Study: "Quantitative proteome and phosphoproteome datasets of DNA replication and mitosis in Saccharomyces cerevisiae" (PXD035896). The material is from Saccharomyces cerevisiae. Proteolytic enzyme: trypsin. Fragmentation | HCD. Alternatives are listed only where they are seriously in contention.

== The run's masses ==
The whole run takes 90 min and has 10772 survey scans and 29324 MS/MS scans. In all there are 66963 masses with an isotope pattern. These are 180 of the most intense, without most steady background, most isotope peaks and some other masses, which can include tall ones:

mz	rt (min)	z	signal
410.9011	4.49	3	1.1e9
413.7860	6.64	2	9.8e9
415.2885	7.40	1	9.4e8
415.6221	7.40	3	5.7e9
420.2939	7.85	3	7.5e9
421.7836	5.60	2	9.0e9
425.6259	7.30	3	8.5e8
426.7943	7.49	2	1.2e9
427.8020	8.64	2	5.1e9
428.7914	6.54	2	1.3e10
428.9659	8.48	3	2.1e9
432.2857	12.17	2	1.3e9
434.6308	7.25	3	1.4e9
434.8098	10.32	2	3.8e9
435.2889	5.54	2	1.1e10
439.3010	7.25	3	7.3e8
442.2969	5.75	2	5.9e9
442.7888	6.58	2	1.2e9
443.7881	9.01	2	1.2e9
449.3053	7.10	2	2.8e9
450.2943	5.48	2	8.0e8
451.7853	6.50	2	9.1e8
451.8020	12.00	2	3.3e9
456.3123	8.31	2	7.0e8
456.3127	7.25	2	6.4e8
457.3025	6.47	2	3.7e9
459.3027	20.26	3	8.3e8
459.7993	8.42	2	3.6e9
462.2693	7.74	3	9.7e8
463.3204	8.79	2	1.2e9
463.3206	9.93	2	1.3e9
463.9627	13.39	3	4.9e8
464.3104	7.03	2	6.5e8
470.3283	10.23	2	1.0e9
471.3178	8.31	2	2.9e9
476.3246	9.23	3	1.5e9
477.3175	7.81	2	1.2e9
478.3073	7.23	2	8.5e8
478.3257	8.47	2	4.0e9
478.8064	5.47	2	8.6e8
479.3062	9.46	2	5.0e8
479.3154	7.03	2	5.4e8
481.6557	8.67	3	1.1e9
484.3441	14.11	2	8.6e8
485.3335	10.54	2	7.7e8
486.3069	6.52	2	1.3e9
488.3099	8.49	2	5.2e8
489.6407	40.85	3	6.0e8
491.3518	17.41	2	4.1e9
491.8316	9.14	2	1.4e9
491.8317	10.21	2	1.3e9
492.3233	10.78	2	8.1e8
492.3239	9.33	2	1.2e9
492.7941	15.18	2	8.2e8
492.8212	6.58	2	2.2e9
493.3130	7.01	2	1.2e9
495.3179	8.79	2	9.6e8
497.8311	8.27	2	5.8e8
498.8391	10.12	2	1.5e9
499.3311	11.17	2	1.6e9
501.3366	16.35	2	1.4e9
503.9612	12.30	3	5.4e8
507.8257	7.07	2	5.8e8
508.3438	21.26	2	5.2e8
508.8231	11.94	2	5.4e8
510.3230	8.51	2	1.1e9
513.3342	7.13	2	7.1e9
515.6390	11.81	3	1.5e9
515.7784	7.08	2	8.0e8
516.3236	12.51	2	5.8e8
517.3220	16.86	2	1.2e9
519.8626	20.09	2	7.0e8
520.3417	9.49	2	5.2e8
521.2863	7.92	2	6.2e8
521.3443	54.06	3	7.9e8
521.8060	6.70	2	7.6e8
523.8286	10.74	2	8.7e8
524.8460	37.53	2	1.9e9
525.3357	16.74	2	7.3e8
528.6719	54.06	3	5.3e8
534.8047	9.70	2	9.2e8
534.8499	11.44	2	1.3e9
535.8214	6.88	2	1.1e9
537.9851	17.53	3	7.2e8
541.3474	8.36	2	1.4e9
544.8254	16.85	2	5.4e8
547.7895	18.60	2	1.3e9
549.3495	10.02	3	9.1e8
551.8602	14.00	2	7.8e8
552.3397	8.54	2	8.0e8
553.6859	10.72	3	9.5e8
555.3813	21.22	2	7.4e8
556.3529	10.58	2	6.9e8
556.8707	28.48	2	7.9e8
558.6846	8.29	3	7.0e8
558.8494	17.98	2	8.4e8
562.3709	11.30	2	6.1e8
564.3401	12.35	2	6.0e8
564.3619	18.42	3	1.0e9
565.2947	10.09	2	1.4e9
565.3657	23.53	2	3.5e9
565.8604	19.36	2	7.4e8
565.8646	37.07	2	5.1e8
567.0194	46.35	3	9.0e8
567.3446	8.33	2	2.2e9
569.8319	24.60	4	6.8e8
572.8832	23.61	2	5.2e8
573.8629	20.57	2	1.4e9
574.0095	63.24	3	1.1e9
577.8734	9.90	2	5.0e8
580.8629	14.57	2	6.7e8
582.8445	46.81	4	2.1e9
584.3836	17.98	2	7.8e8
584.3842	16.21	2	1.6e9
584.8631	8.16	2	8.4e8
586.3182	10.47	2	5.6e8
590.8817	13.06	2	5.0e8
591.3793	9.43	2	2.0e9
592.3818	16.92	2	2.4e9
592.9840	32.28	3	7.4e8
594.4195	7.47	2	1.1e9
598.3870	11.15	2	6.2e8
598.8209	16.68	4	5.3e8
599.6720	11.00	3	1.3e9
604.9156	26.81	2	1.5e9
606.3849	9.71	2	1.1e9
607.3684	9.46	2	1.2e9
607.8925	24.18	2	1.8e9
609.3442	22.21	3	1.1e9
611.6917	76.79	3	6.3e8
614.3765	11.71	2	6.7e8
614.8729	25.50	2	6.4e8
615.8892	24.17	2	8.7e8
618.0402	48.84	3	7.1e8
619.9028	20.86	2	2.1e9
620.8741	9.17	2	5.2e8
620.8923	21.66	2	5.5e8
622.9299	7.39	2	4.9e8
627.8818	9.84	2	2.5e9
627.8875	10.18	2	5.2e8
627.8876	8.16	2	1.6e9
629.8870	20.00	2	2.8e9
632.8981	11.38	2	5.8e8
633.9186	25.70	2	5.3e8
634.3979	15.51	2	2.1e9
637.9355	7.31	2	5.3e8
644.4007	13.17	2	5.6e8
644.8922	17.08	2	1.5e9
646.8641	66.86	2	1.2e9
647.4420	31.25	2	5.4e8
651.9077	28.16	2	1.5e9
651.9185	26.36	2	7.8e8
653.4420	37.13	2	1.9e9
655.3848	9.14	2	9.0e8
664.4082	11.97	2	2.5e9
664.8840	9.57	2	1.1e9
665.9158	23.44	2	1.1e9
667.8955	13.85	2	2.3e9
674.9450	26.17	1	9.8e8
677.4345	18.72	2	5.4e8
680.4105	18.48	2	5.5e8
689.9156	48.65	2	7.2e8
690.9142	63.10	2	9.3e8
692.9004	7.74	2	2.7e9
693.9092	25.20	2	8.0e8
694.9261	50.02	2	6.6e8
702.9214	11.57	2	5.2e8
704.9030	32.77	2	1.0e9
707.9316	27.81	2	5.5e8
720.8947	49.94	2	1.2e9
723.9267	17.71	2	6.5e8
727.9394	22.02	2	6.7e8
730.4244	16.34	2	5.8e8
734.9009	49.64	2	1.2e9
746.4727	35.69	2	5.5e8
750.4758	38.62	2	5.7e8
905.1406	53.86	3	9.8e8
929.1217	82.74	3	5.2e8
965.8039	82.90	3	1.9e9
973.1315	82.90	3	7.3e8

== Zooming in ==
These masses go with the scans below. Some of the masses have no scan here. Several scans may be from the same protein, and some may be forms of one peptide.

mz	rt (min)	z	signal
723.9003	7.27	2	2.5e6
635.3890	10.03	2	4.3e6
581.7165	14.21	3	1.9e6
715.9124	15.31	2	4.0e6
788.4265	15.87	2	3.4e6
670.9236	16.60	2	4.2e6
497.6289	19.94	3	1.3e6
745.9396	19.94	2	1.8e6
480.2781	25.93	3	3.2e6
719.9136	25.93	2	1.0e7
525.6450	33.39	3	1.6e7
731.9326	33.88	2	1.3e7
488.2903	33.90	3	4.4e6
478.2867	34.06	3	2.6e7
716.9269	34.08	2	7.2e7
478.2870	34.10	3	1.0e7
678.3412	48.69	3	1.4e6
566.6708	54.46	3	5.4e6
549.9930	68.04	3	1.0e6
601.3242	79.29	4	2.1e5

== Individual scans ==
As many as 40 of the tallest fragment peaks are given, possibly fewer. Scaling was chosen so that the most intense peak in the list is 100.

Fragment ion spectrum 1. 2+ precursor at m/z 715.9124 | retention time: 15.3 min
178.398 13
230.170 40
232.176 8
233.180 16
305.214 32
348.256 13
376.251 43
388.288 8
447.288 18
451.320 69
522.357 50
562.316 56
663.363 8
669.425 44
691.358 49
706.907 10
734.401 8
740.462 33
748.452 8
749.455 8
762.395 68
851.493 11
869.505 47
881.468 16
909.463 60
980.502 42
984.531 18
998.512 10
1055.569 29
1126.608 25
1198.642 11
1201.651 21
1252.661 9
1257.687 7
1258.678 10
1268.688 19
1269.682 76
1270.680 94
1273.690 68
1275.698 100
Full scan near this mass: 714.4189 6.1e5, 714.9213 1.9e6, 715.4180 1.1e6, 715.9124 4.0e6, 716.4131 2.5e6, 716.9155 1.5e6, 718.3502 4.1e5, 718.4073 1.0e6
Shortlist:
- (tmtpro)-AADEAFAK(tmtpro), probability 99%
Peak assignments: y1+ +K(tmtpro) at 451.320 | y2+ +A at 522.357 | y3+ +F at 669.425 | y4+ +A at 740.462 | y5+ +E at 869.505 | y6+ +D at 984.531 | y7+ +A at 1055.569 | b1+ +(tmtpro)-A at 376.251 | b2+ +A at 447.288 | b3+ +D at 562.316 | b4+ +E at 691.358 | b5+ +A at 762.395 | b6+ +F at 909.463 | b7+ +A at 980.502 | y5-H2O+ at 851.493 | a1+ at 348.256 | a4+ at 663.363 | a5+ at 734.401 | a6+ at 881.468 | precursor-H2O++ at 706.907 | whole tag at 305.214

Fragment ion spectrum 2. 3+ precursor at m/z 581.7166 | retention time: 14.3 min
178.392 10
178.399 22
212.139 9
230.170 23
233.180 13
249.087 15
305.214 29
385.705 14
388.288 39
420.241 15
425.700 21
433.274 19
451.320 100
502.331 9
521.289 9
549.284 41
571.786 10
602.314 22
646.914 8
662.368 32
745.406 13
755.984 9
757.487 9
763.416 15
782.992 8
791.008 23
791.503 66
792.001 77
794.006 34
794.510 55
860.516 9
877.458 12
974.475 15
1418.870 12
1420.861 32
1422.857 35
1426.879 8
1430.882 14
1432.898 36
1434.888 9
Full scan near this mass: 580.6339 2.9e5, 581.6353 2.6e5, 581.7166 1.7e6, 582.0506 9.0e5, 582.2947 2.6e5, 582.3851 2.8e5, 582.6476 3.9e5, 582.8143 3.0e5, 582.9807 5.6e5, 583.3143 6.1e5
Shortlist:
- (tmtpro)-QINSIK(tmtpro)K(tmtpro), probability 65%
- (tmtpro)-QITVNK(tmtpro)K(tmtpro), probability 25%
Peak assignments (top candidate): y1+ +K(tmtpro) at 451.320 | b1+ +(tmtpro)-Q at 433.274 | b5+ at 860.516 | b6++ +K(tmtpro) at 646.914 | whole tag at 305.214

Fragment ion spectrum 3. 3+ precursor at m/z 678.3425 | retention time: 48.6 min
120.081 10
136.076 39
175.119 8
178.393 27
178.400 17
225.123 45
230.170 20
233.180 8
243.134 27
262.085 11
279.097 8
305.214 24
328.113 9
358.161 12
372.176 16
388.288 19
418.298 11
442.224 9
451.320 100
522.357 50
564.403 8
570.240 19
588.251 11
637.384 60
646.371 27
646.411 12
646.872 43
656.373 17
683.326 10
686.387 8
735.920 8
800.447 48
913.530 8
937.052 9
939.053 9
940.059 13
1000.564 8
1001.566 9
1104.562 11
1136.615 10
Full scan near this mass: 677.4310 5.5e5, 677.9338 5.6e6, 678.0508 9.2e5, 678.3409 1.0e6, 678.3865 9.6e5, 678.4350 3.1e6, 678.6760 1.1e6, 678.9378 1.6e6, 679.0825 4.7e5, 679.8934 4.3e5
Shortlist:
- (ac)-SLEDTLANM(ox)SLYDAK(tmtpro), probability 98%
Peak assignments: y1+ +K(tmtpro) at 451.320 | y2+ +A at 522.357 | y3+ +D at 637.384 | y4+ +Y at 800.447 | y5+ +L at 913.530 | y6+ +S at 1000.564 | b2+ +(ac)-SL at 243.134 | b3+ +E at 372.176 | b5+ +DT at 588.251 | b2-H2O+ at 225.123 | b5-H2O+ at 570.240 | b6-H2O+ at 683.326 | internal-NM(ox) at 262.085 | internal-YD at 279.097 | internal-LED at 358.161 | imm. Y at 136.076 | whole tag at 305.214 | y6+ 13C at 1001.566

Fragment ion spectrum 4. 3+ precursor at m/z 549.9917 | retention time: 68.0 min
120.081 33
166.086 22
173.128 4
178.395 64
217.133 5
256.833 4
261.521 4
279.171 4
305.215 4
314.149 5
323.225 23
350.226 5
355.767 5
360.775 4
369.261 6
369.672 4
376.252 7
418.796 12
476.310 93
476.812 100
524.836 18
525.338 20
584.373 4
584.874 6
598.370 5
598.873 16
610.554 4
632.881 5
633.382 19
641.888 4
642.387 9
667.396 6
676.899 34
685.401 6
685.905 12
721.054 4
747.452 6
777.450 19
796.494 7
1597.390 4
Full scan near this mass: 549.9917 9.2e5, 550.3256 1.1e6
Shortlist:
- (tmtpro)-K(tmtpro)VDPFSSLF, probability 99%
Peak assignments: y1+ +F at 166.086 | y2+ +L at 279.171 | b1++ +(tmtpro)-K(tmtpro) at 369.261 | b2++ +V at 418.796 | b3++ +D at 476.310 | b4++ +P at 524.836 | b5++ +F at 598.370 | b6++ +S at 641.888 | b7++ +S at 685.401 | b6-H2O++ at 632.881 | imm. F at 120.081 | whole tag at 305.215 | b3++ 13C at 476.812 | b4++ 13C at 525.338

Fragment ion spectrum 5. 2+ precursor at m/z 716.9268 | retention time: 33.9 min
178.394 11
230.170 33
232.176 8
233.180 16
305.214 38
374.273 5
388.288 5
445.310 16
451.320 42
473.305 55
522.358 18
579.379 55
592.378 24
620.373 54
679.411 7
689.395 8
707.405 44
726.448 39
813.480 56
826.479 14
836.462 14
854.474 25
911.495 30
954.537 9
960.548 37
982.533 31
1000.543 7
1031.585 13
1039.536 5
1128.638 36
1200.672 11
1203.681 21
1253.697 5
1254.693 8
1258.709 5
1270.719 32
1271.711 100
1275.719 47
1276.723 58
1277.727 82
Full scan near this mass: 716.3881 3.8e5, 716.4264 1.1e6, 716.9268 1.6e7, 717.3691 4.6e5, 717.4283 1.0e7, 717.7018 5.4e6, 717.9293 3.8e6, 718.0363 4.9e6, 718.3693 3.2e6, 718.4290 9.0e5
Shortlist:
- (tmtpro)-PAFSFGAK(tmtpro), probability 99%
Peak assignments: y1+ +K(tmtpro) at 451.320 | y2+ +A at 522.358 | y3+ +G at 579.379 | y4+ +F at 726.448 | y5+ +S at 813.480 | y6+ +F at 960.548 | y7+ +A at 1031.585 | b2+ +(tmtpro)-PA at 473.305 | b3+ +F at 620.373 | b4+ +S at 707.405 | b5+ +F at 854.474 | b6+ +G at 911.495 | b7+ +A at 982.533 | b4-H2O+ at 689.395 | b5-H2O+ at 836.462 | a1+ at 374.273 | a2+ at 445.310 | a3+ at 592.378 | a4+ at 679.411 | a5+ at 826.479 | a7+ at 954.537 | whole tag at 305.214

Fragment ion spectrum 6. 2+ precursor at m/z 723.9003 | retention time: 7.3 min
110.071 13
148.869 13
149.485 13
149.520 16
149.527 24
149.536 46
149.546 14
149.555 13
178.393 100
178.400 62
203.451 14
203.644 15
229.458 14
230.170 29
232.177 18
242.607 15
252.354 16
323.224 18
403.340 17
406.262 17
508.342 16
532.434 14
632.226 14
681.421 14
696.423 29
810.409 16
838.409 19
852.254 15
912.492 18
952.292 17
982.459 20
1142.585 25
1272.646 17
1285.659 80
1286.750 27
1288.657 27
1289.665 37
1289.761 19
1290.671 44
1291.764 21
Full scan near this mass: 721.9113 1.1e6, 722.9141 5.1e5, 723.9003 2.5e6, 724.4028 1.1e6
Shortlist:
- (tmtpro)-TEESSTGK(tmtpro), probability 80%
- anything else, probability 20%
Peak assignments: y2+ +GK(tmtpro) at 508.342 | y4+ +ST at 696.423 | y6+ +ES at 912.492 | b1+ +(tmtpro)-T at 406.262 | b5+ at 838.409

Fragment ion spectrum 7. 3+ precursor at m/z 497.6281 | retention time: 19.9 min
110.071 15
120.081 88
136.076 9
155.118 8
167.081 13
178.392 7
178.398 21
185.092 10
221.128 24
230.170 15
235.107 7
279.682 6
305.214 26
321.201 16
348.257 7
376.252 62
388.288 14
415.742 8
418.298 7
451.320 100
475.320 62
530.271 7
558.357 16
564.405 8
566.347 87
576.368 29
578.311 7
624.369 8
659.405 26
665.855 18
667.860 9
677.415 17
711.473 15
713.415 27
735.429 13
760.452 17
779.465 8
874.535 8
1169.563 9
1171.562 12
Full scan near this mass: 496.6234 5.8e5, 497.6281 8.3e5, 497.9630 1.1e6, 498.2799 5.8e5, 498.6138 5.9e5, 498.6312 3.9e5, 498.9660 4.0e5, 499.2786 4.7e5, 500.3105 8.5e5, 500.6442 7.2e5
Shortlist:
- (tmtpro)-AVTTTFDK(tmtpro), probability 99%
Peak assignments: y1+ +K(tmtpro) at 451.320 | y2+ +D at 566.347 | y3+ +F at 713.415 | b1+ +(tmtpro)-A at 376.252 | b2+ +V at 475.320 | b3+ +T at 576.368 | b4+ +T at 677.415 | b3-H2O+ at 558.357 | b4-H2O+ at 659.405 | b5-H2O+ at 760.452 | a1+ at 348.257 | imm. F at 120.081 | whole tag at 305.214

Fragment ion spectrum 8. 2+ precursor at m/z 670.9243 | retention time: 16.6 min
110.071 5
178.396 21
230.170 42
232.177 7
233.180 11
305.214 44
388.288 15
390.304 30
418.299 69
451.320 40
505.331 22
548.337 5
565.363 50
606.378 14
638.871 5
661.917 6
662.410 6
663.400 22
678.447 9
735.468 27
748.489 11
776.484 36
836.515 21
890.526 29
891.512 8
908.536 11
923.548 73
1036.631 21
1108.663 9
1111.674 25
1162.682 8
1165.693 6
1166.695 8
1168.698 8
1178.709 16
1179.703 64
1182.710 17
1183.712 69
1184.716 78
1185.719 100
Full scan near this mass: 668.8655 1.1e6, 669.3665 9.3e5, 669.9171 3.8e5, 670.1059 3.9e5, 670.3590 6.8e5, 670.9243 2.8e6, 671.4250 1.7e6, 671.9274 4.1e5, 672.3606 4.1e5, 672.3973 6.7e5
Shortlist:
- (tmtpro)-ISTGINK(tmtpro), probability 99%
Peak assignments: y1+ +K(tmtpro) at 451.320 | y2+ +N at 565.363 | y3+ +I at 678.447 | y4+ +G at 735.468 | y5+ +T at 836.515 | y6+ +S at 923.548 | b1+ +(tmtpro)-I at 418.299 | b2+ +S at 505.331 | b3+ +T at 606.378 | b4+ +G at 663.400 | b5+ +I at 776.484 | b6+ +N at 890.526 | y2-NH3+ at 548.337 | a1+ at 390.304 | a5+ at 748.489 | precursor-H2O++ at 661.917 | precursor-NH3++ at 662.410 | whole tag at 305.214

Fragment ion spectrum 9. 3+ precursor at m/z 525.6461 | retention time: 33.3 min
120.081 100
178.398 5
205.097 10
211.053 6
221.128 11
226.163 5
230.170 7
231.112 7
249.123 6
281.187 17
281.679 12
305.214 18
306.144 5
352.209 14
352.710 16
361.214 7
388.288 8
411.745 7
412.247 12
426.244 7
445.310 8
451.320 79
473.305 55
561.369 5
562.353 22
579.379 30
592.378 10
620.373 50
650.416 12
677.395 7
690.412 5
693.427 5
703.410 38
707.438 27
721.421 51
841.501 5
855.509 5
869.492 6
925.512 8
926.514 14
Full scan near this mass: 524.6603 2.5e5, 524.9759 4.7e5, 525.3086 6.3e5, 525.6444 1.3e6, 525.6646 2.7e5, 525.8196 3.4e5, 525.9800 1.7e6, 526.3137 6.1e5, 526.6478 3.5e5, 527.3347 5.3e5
Shortlist:
- (tmtpro)-PAFTFGAQK(tmtpro), probability 99%
Peak assignments: y1+ +K(tmtpro) at 451.320 | y1++ at 226.163 | y2+ +Q at 579.379 | y3+ +A at 650.416 | y4+ +G at 707.438 | b2+ +(tmtpro)-PA at 473.305 | b3+ +F at 620.373 | b4+ +T at 721.421 | b6+ +FG at 925.512 | y2-H2O+ at 561.369 | y2-NH3+ at 562.353 | y2-NH3++ at 281.679 | y4-NH3+ at 690.412 | b4-H2O+ at 703.410 | a2+ at 445.310 | a3+ at 592.378 | a4+ at 693.427 | internal-FG at 205.097 | internal-FT-CO at 221.128 | internal-FT-H2O at 231.112 | internal-FT at 249.123 | internal-TFG at 306.144 | imm. F at 120.081 | whole tag at 305.214

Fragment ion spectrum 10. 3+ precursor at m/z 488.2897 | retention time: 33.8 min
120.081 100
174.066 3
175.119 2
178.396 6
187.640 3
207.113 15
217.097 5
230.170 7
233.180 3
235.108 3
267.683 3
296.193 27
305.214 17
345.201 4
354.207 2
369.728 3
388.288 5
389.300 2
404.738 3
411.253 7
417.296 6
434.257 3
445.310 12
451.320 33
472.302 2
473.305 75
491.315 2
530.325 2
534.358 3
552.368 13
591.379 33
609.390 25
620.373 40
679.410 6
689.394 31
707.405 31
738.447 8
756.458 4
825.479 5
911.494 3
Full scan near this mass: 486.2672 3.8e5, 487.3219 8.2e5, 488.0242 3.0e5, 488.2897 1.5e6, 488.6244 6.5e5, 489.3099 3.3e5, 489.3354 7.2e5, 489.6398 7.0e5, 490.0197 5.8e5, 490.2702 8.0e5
Shortlist:
- (tmtpro)-PAFSFGTK(tmtpro), probability 99%
Peak assignments: y1+ +K(tmtpro) at 451.320 | y2+ +T at 552.368 | y3+ +G at 609.390 | y4+ +F at 756.458 | b2+ +(tmtpro)-PA at 473.305 | b3+ +F at 620.373 | b4+ +S at 707.405 | b6+ +FG at 911.494 | y2-H2O+ at 534.358 | y2-H2O++ at 267.683 | y3-H2O+ at 591.379 | y3-H2O++ at 296.193 | y4-H2O+ at 738.447 | y4-H2O++ at 369.728 | y5-H2O+ at 825.479 | b4-H2O+ at 689.394 | a2+ at 445.310 | a4+ at 679.410 | internal-FS-CO at 207.113 | internal-FS-H2O at 217.097 | internal-FS at 235.108 | imm. F at 120.081 | whole tag at 305.214

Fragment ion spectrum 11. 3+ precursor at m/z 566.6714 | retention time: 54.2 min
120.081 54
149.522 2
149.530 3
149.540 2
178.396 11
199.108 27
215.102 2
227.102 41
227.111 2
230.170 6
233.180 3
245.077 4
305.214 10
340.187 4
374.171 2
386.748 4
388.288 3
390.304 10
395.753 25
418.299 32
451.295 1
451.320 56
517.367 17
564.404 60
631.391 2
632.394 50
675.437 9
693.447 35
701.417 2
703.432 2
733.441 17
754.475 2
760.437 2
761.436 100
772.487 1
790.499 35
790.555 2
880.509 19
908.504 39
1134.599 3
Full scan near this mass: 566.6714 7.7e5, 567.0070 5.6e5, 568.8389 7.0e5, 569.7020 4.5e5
Shortlist:
- (tmtpro)-IVDEFPELK(tmtpro), probability 99%
Peak assignments: y1+ +K(tmtpro) at 451.320 | y2+ +L at 564.404 | y3+ +E at 693.447 | y4+ +P at 790.499 | y4++ at 395.753 | b1+ +(tmtpro)-I at 418.299 | b2+ +V at 517.367 | b3+ +D at 632.394 | b4+ +E at 761.436 | b5+ +F at 908.504 | b7+ +PE at 1134.599 | y3-H2O+ at 675.437 | y4-H2O+ at 772.487 | y4-H2O++ at 386.748 | a1+ at 390.304 | a4+ at 733.441 | a5+ at 880.509 | internal-PE-CO at 199.108 | internal-VD at 215.102 | internal-PE at 227.102 | internal-DE at 245.077 | internal-PEL at 340.187 | internal-EFP at 374.171 | imm. F at 120.081 | whole tag at 305.214

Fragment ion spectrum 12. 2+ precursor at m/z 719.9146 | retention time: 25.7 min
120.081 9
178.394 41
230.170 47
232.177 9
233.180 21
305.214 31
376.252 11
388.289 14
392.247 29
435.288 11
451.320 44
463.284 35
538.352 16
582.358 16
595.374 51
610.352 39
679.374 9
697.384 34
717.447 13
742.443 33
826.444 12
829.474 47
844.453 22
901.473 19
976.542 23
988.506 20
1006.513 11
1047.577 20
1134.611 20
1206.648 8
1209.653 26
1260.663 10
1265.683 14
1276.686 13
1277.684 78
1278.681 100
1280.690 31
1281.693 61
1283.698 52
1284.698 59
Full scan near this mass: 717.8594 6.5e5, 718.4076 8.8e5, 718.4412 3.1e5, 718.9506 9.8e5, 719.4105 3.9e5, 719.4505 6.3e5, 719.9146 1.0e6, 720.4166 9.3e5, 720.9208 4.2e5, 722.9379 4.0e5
Shortlist:
- (tmtpro)-SAFSFGSK(tmtpro), probability 99%
Peak assignments: y1+ +K(tmtpro) at 451.320 | y2+ +S at 538.352 | y3+ +G at 595.374 | y4+ +F at 742.443 | y5+ +S at 829.474 | y6+ +F at 976.542 | y7+ +A at 1047.577 | b1+ +(tmtpro)-S at 392.247 | b2+ +A at 463.284 | b3+ +F at 610.352 | b4+ +S at 697.384 | b5+ +F at 844.453 | b6+ +G at 901.473 | b7+ +S at 988.506 | b4-H2O+ at 679.374 | b5-H2O+ at 826.444 | a2+ at 435.288 | a3+ at 582.358 | imm. F at 120.081 | whole tag at 305.214

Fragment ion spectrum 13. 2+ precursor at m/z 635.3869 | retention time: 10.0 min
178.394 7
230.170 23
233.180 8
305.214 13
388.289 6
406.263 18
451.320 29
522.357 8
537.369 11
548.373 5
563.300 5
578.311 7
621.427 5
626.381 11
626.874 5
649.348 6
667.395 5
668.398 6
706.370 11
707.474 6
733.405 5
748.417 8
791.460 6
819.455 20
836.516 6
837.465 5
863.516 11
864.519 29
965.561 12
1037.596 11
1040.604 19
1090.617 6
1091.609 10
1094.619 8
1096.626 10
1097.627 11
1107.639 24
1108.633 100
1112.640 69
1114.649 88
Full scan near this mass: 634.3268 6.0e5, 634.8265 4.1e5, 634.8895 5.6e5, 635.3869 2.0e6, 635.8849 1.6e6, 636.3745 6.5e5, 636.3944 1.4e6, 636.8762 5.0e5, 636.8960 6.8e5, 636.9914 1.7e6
Shortlist:
- (tmtpro)-GDTAGIK(tmtpro), probability 35%
- anything else, probability 65%
Peak assignments: y1+ +K(tmtpro) at 451.320 | y3+ +GI at 621.427 | b3+ +(tmtpro)-GDT at 578.311 | b4+ +A at 649.348 | b5+ +G at 706.370 | b6+ +I at 819.455 | a6+ at 791.460 | precursor-H2O++ at 626.381 | precursor-NH3++ at 626.874 | whole tag at 305.214

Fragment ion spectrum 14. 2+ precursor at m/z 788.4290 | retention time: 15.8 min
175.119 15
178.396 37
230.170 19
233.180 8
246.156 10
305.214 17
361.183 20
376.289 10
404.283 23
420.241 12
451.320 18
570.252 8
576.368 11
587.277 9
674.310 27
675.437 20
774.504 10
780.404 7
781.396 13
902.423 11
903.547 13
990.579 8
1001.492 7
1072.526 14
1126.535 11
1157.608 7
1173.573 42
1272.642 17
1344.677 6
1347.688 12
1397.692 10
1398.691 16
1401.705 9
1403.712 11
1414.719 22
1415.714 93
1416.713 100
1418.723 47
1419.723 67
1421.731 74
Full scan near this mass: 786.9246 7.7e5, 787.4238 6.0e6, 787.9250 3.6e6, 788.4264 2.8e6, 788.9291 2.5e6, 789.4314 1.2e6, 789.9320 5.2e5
Shortlist:
- (tmtpro)-FDDESVQK(tmtpro), probability 60%
- anything else, probability 40%
Peak assignments: y1+ +K(tmtpro) at 451.320 | whole tag at 305.214

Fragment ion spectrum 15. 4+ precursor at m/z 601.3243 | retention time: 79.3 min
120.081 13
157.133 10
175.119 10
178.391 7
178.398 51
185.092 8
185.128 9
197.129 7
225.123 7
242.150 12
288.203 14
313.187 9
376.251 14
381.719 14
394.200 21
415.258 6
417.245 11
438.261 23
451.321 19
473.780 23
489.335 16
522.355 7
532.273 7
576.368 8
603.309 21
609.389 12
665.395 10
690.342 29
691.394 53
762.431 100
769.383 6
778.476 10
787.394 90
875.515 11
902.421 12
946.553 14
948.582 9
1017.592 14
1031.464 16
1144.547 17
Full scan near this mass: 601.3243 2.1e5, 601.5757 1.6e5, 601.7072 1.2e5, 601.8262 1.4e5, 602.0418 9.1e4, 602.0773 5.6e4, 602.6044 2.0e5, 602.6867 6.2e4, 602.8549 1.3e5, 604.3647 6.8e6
Shortlist:
- (tmtpro)-ALSDALAALQIEDPSADELR, probability 99%
Peak assignments: y1+ +R at 175.119 | y2+ +L at 288.203 | y3+ +E at 417.245 | y4+ +D at 532.273 | y5+ +A at 603.309 | y6+ +S at 690.342 | y7+ +P at 787.394 | y7++ at 394.200 | y8+ +D at 902.421 | y9+ +E at 1031.464 | y10+ +I at 1144.547 | b1+ +(tmtpro)-A at 376.251 | b2+ +L at 489.335 | b3+ +S at 576.368 | b4+ +D at 691.394 | b5+ +A at 762.431 | b6+ +L at 875.515 | b7+ +A at 946.553 | b8+ +A at 1017.592 | y7-H2O+ at 769.383 | internal-AL-CO at 157.133 | internal-PS at 185.092 | internal-AL at 185.128 | internal-LQ at 242.150 | internal-ALQ at 313.187

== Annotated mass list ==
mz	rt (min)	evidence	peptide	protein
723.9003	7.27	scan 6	(tmtpro)-TEESSTGK(tmtpro) (uncertain)	NSP1, if the peptide is right
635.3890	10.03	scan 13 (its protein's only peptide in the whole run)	(tmtpro)-GDTAGIK(tmtpro) (only a guess)	PTM1, if the peptide is right (rests on one peptide)
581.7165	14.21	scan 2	(tmtpro)-QINSIK(tmtpro)K(tmtpro) (uncertain)	NSP1, if the peptide is right
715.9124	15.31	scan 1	(tmtpro)-AADEAFAK(tmtpro)	SSB1 (or a close relative)
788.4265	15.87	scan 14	(tmtpro)-FDDESVQK(tmtpro) (uncertain)	SSB1 (or a close relative), if the peptide is right
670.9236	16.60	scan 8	(tmtpro)-ISTGINK(tmtpro)	ARG7
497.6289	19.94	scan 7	(tmtpro)-AVTTTFDK(tmtpro)	LEU1
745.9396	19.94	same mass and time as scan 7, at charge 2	(tmtpro)-AVTTTFDK(tmtpro)	LEU1
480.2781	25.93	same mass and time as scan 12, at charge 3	(tmtpro)-SAFSFGSK(tmtpro)	NSP1
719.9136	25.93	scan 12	(tmtpro)-SAFSFGSK(tmtpro)	NSP1
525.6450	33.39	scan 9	(tmtpro)-PAFTFGAQK(tmtpro)	NSP1
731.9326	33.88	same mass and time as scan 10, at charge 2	(tmtpro)-PAFSFGTK(tmtpro)	NSP1
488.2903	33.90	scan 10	(tmtpro)-PAFSFGTK(tmtpro)	NSP1
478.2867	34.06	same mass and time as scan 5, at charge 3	(tmtpro)-PAFSFGAK(tmtpro)	NSP1
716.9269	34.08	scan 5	(tmtpro)-PAFSFGAK(tmtpro)	NSP1
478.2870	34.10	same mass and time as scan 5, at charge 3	(tmtpro)-PAFSFGAK(tmtpro)	NSP1
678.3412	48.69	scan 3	(ac)-SLEDTLANM(ox)SLYDAK(tmtpro)	ENT3
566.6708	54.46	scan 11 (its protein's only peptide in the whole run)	(tmtpro)-IVDEFPELK(tmtpro)	NUT2 (rests on one peptide)
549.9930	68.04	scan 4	(tmtpro)-K(tmtpro)VDPFSSLF	ENT3
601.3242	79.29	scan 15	(tmtpro)-ALSDALAALQIEDPSADELR	SSB1 (or a close relative)

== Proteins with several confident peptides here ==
- Scans 1 and 15: 2 peptides of Ribosome-associated molecular chaperone SSB1 (SSB1, P11484). These scans cover residues 531-538 and 577-596 of its 613 residues. Each could also come from a close relative. Scan 14 may belong here too.
- Scans 3 and 4: 2 peptides of Epsin-3 (ENT3, P47160). These scans cover residues 2-16 and 328-336 of its 408 residues.
- Scans 5, 9, 10 and 12: 4 peptides of Nucleoporin NSP1 (NSP1, P14907). These scans cover residues 301-308, 491-498, 548-555 and 586-594 of its 823 residues. Scans 2 and 6 may belong here too.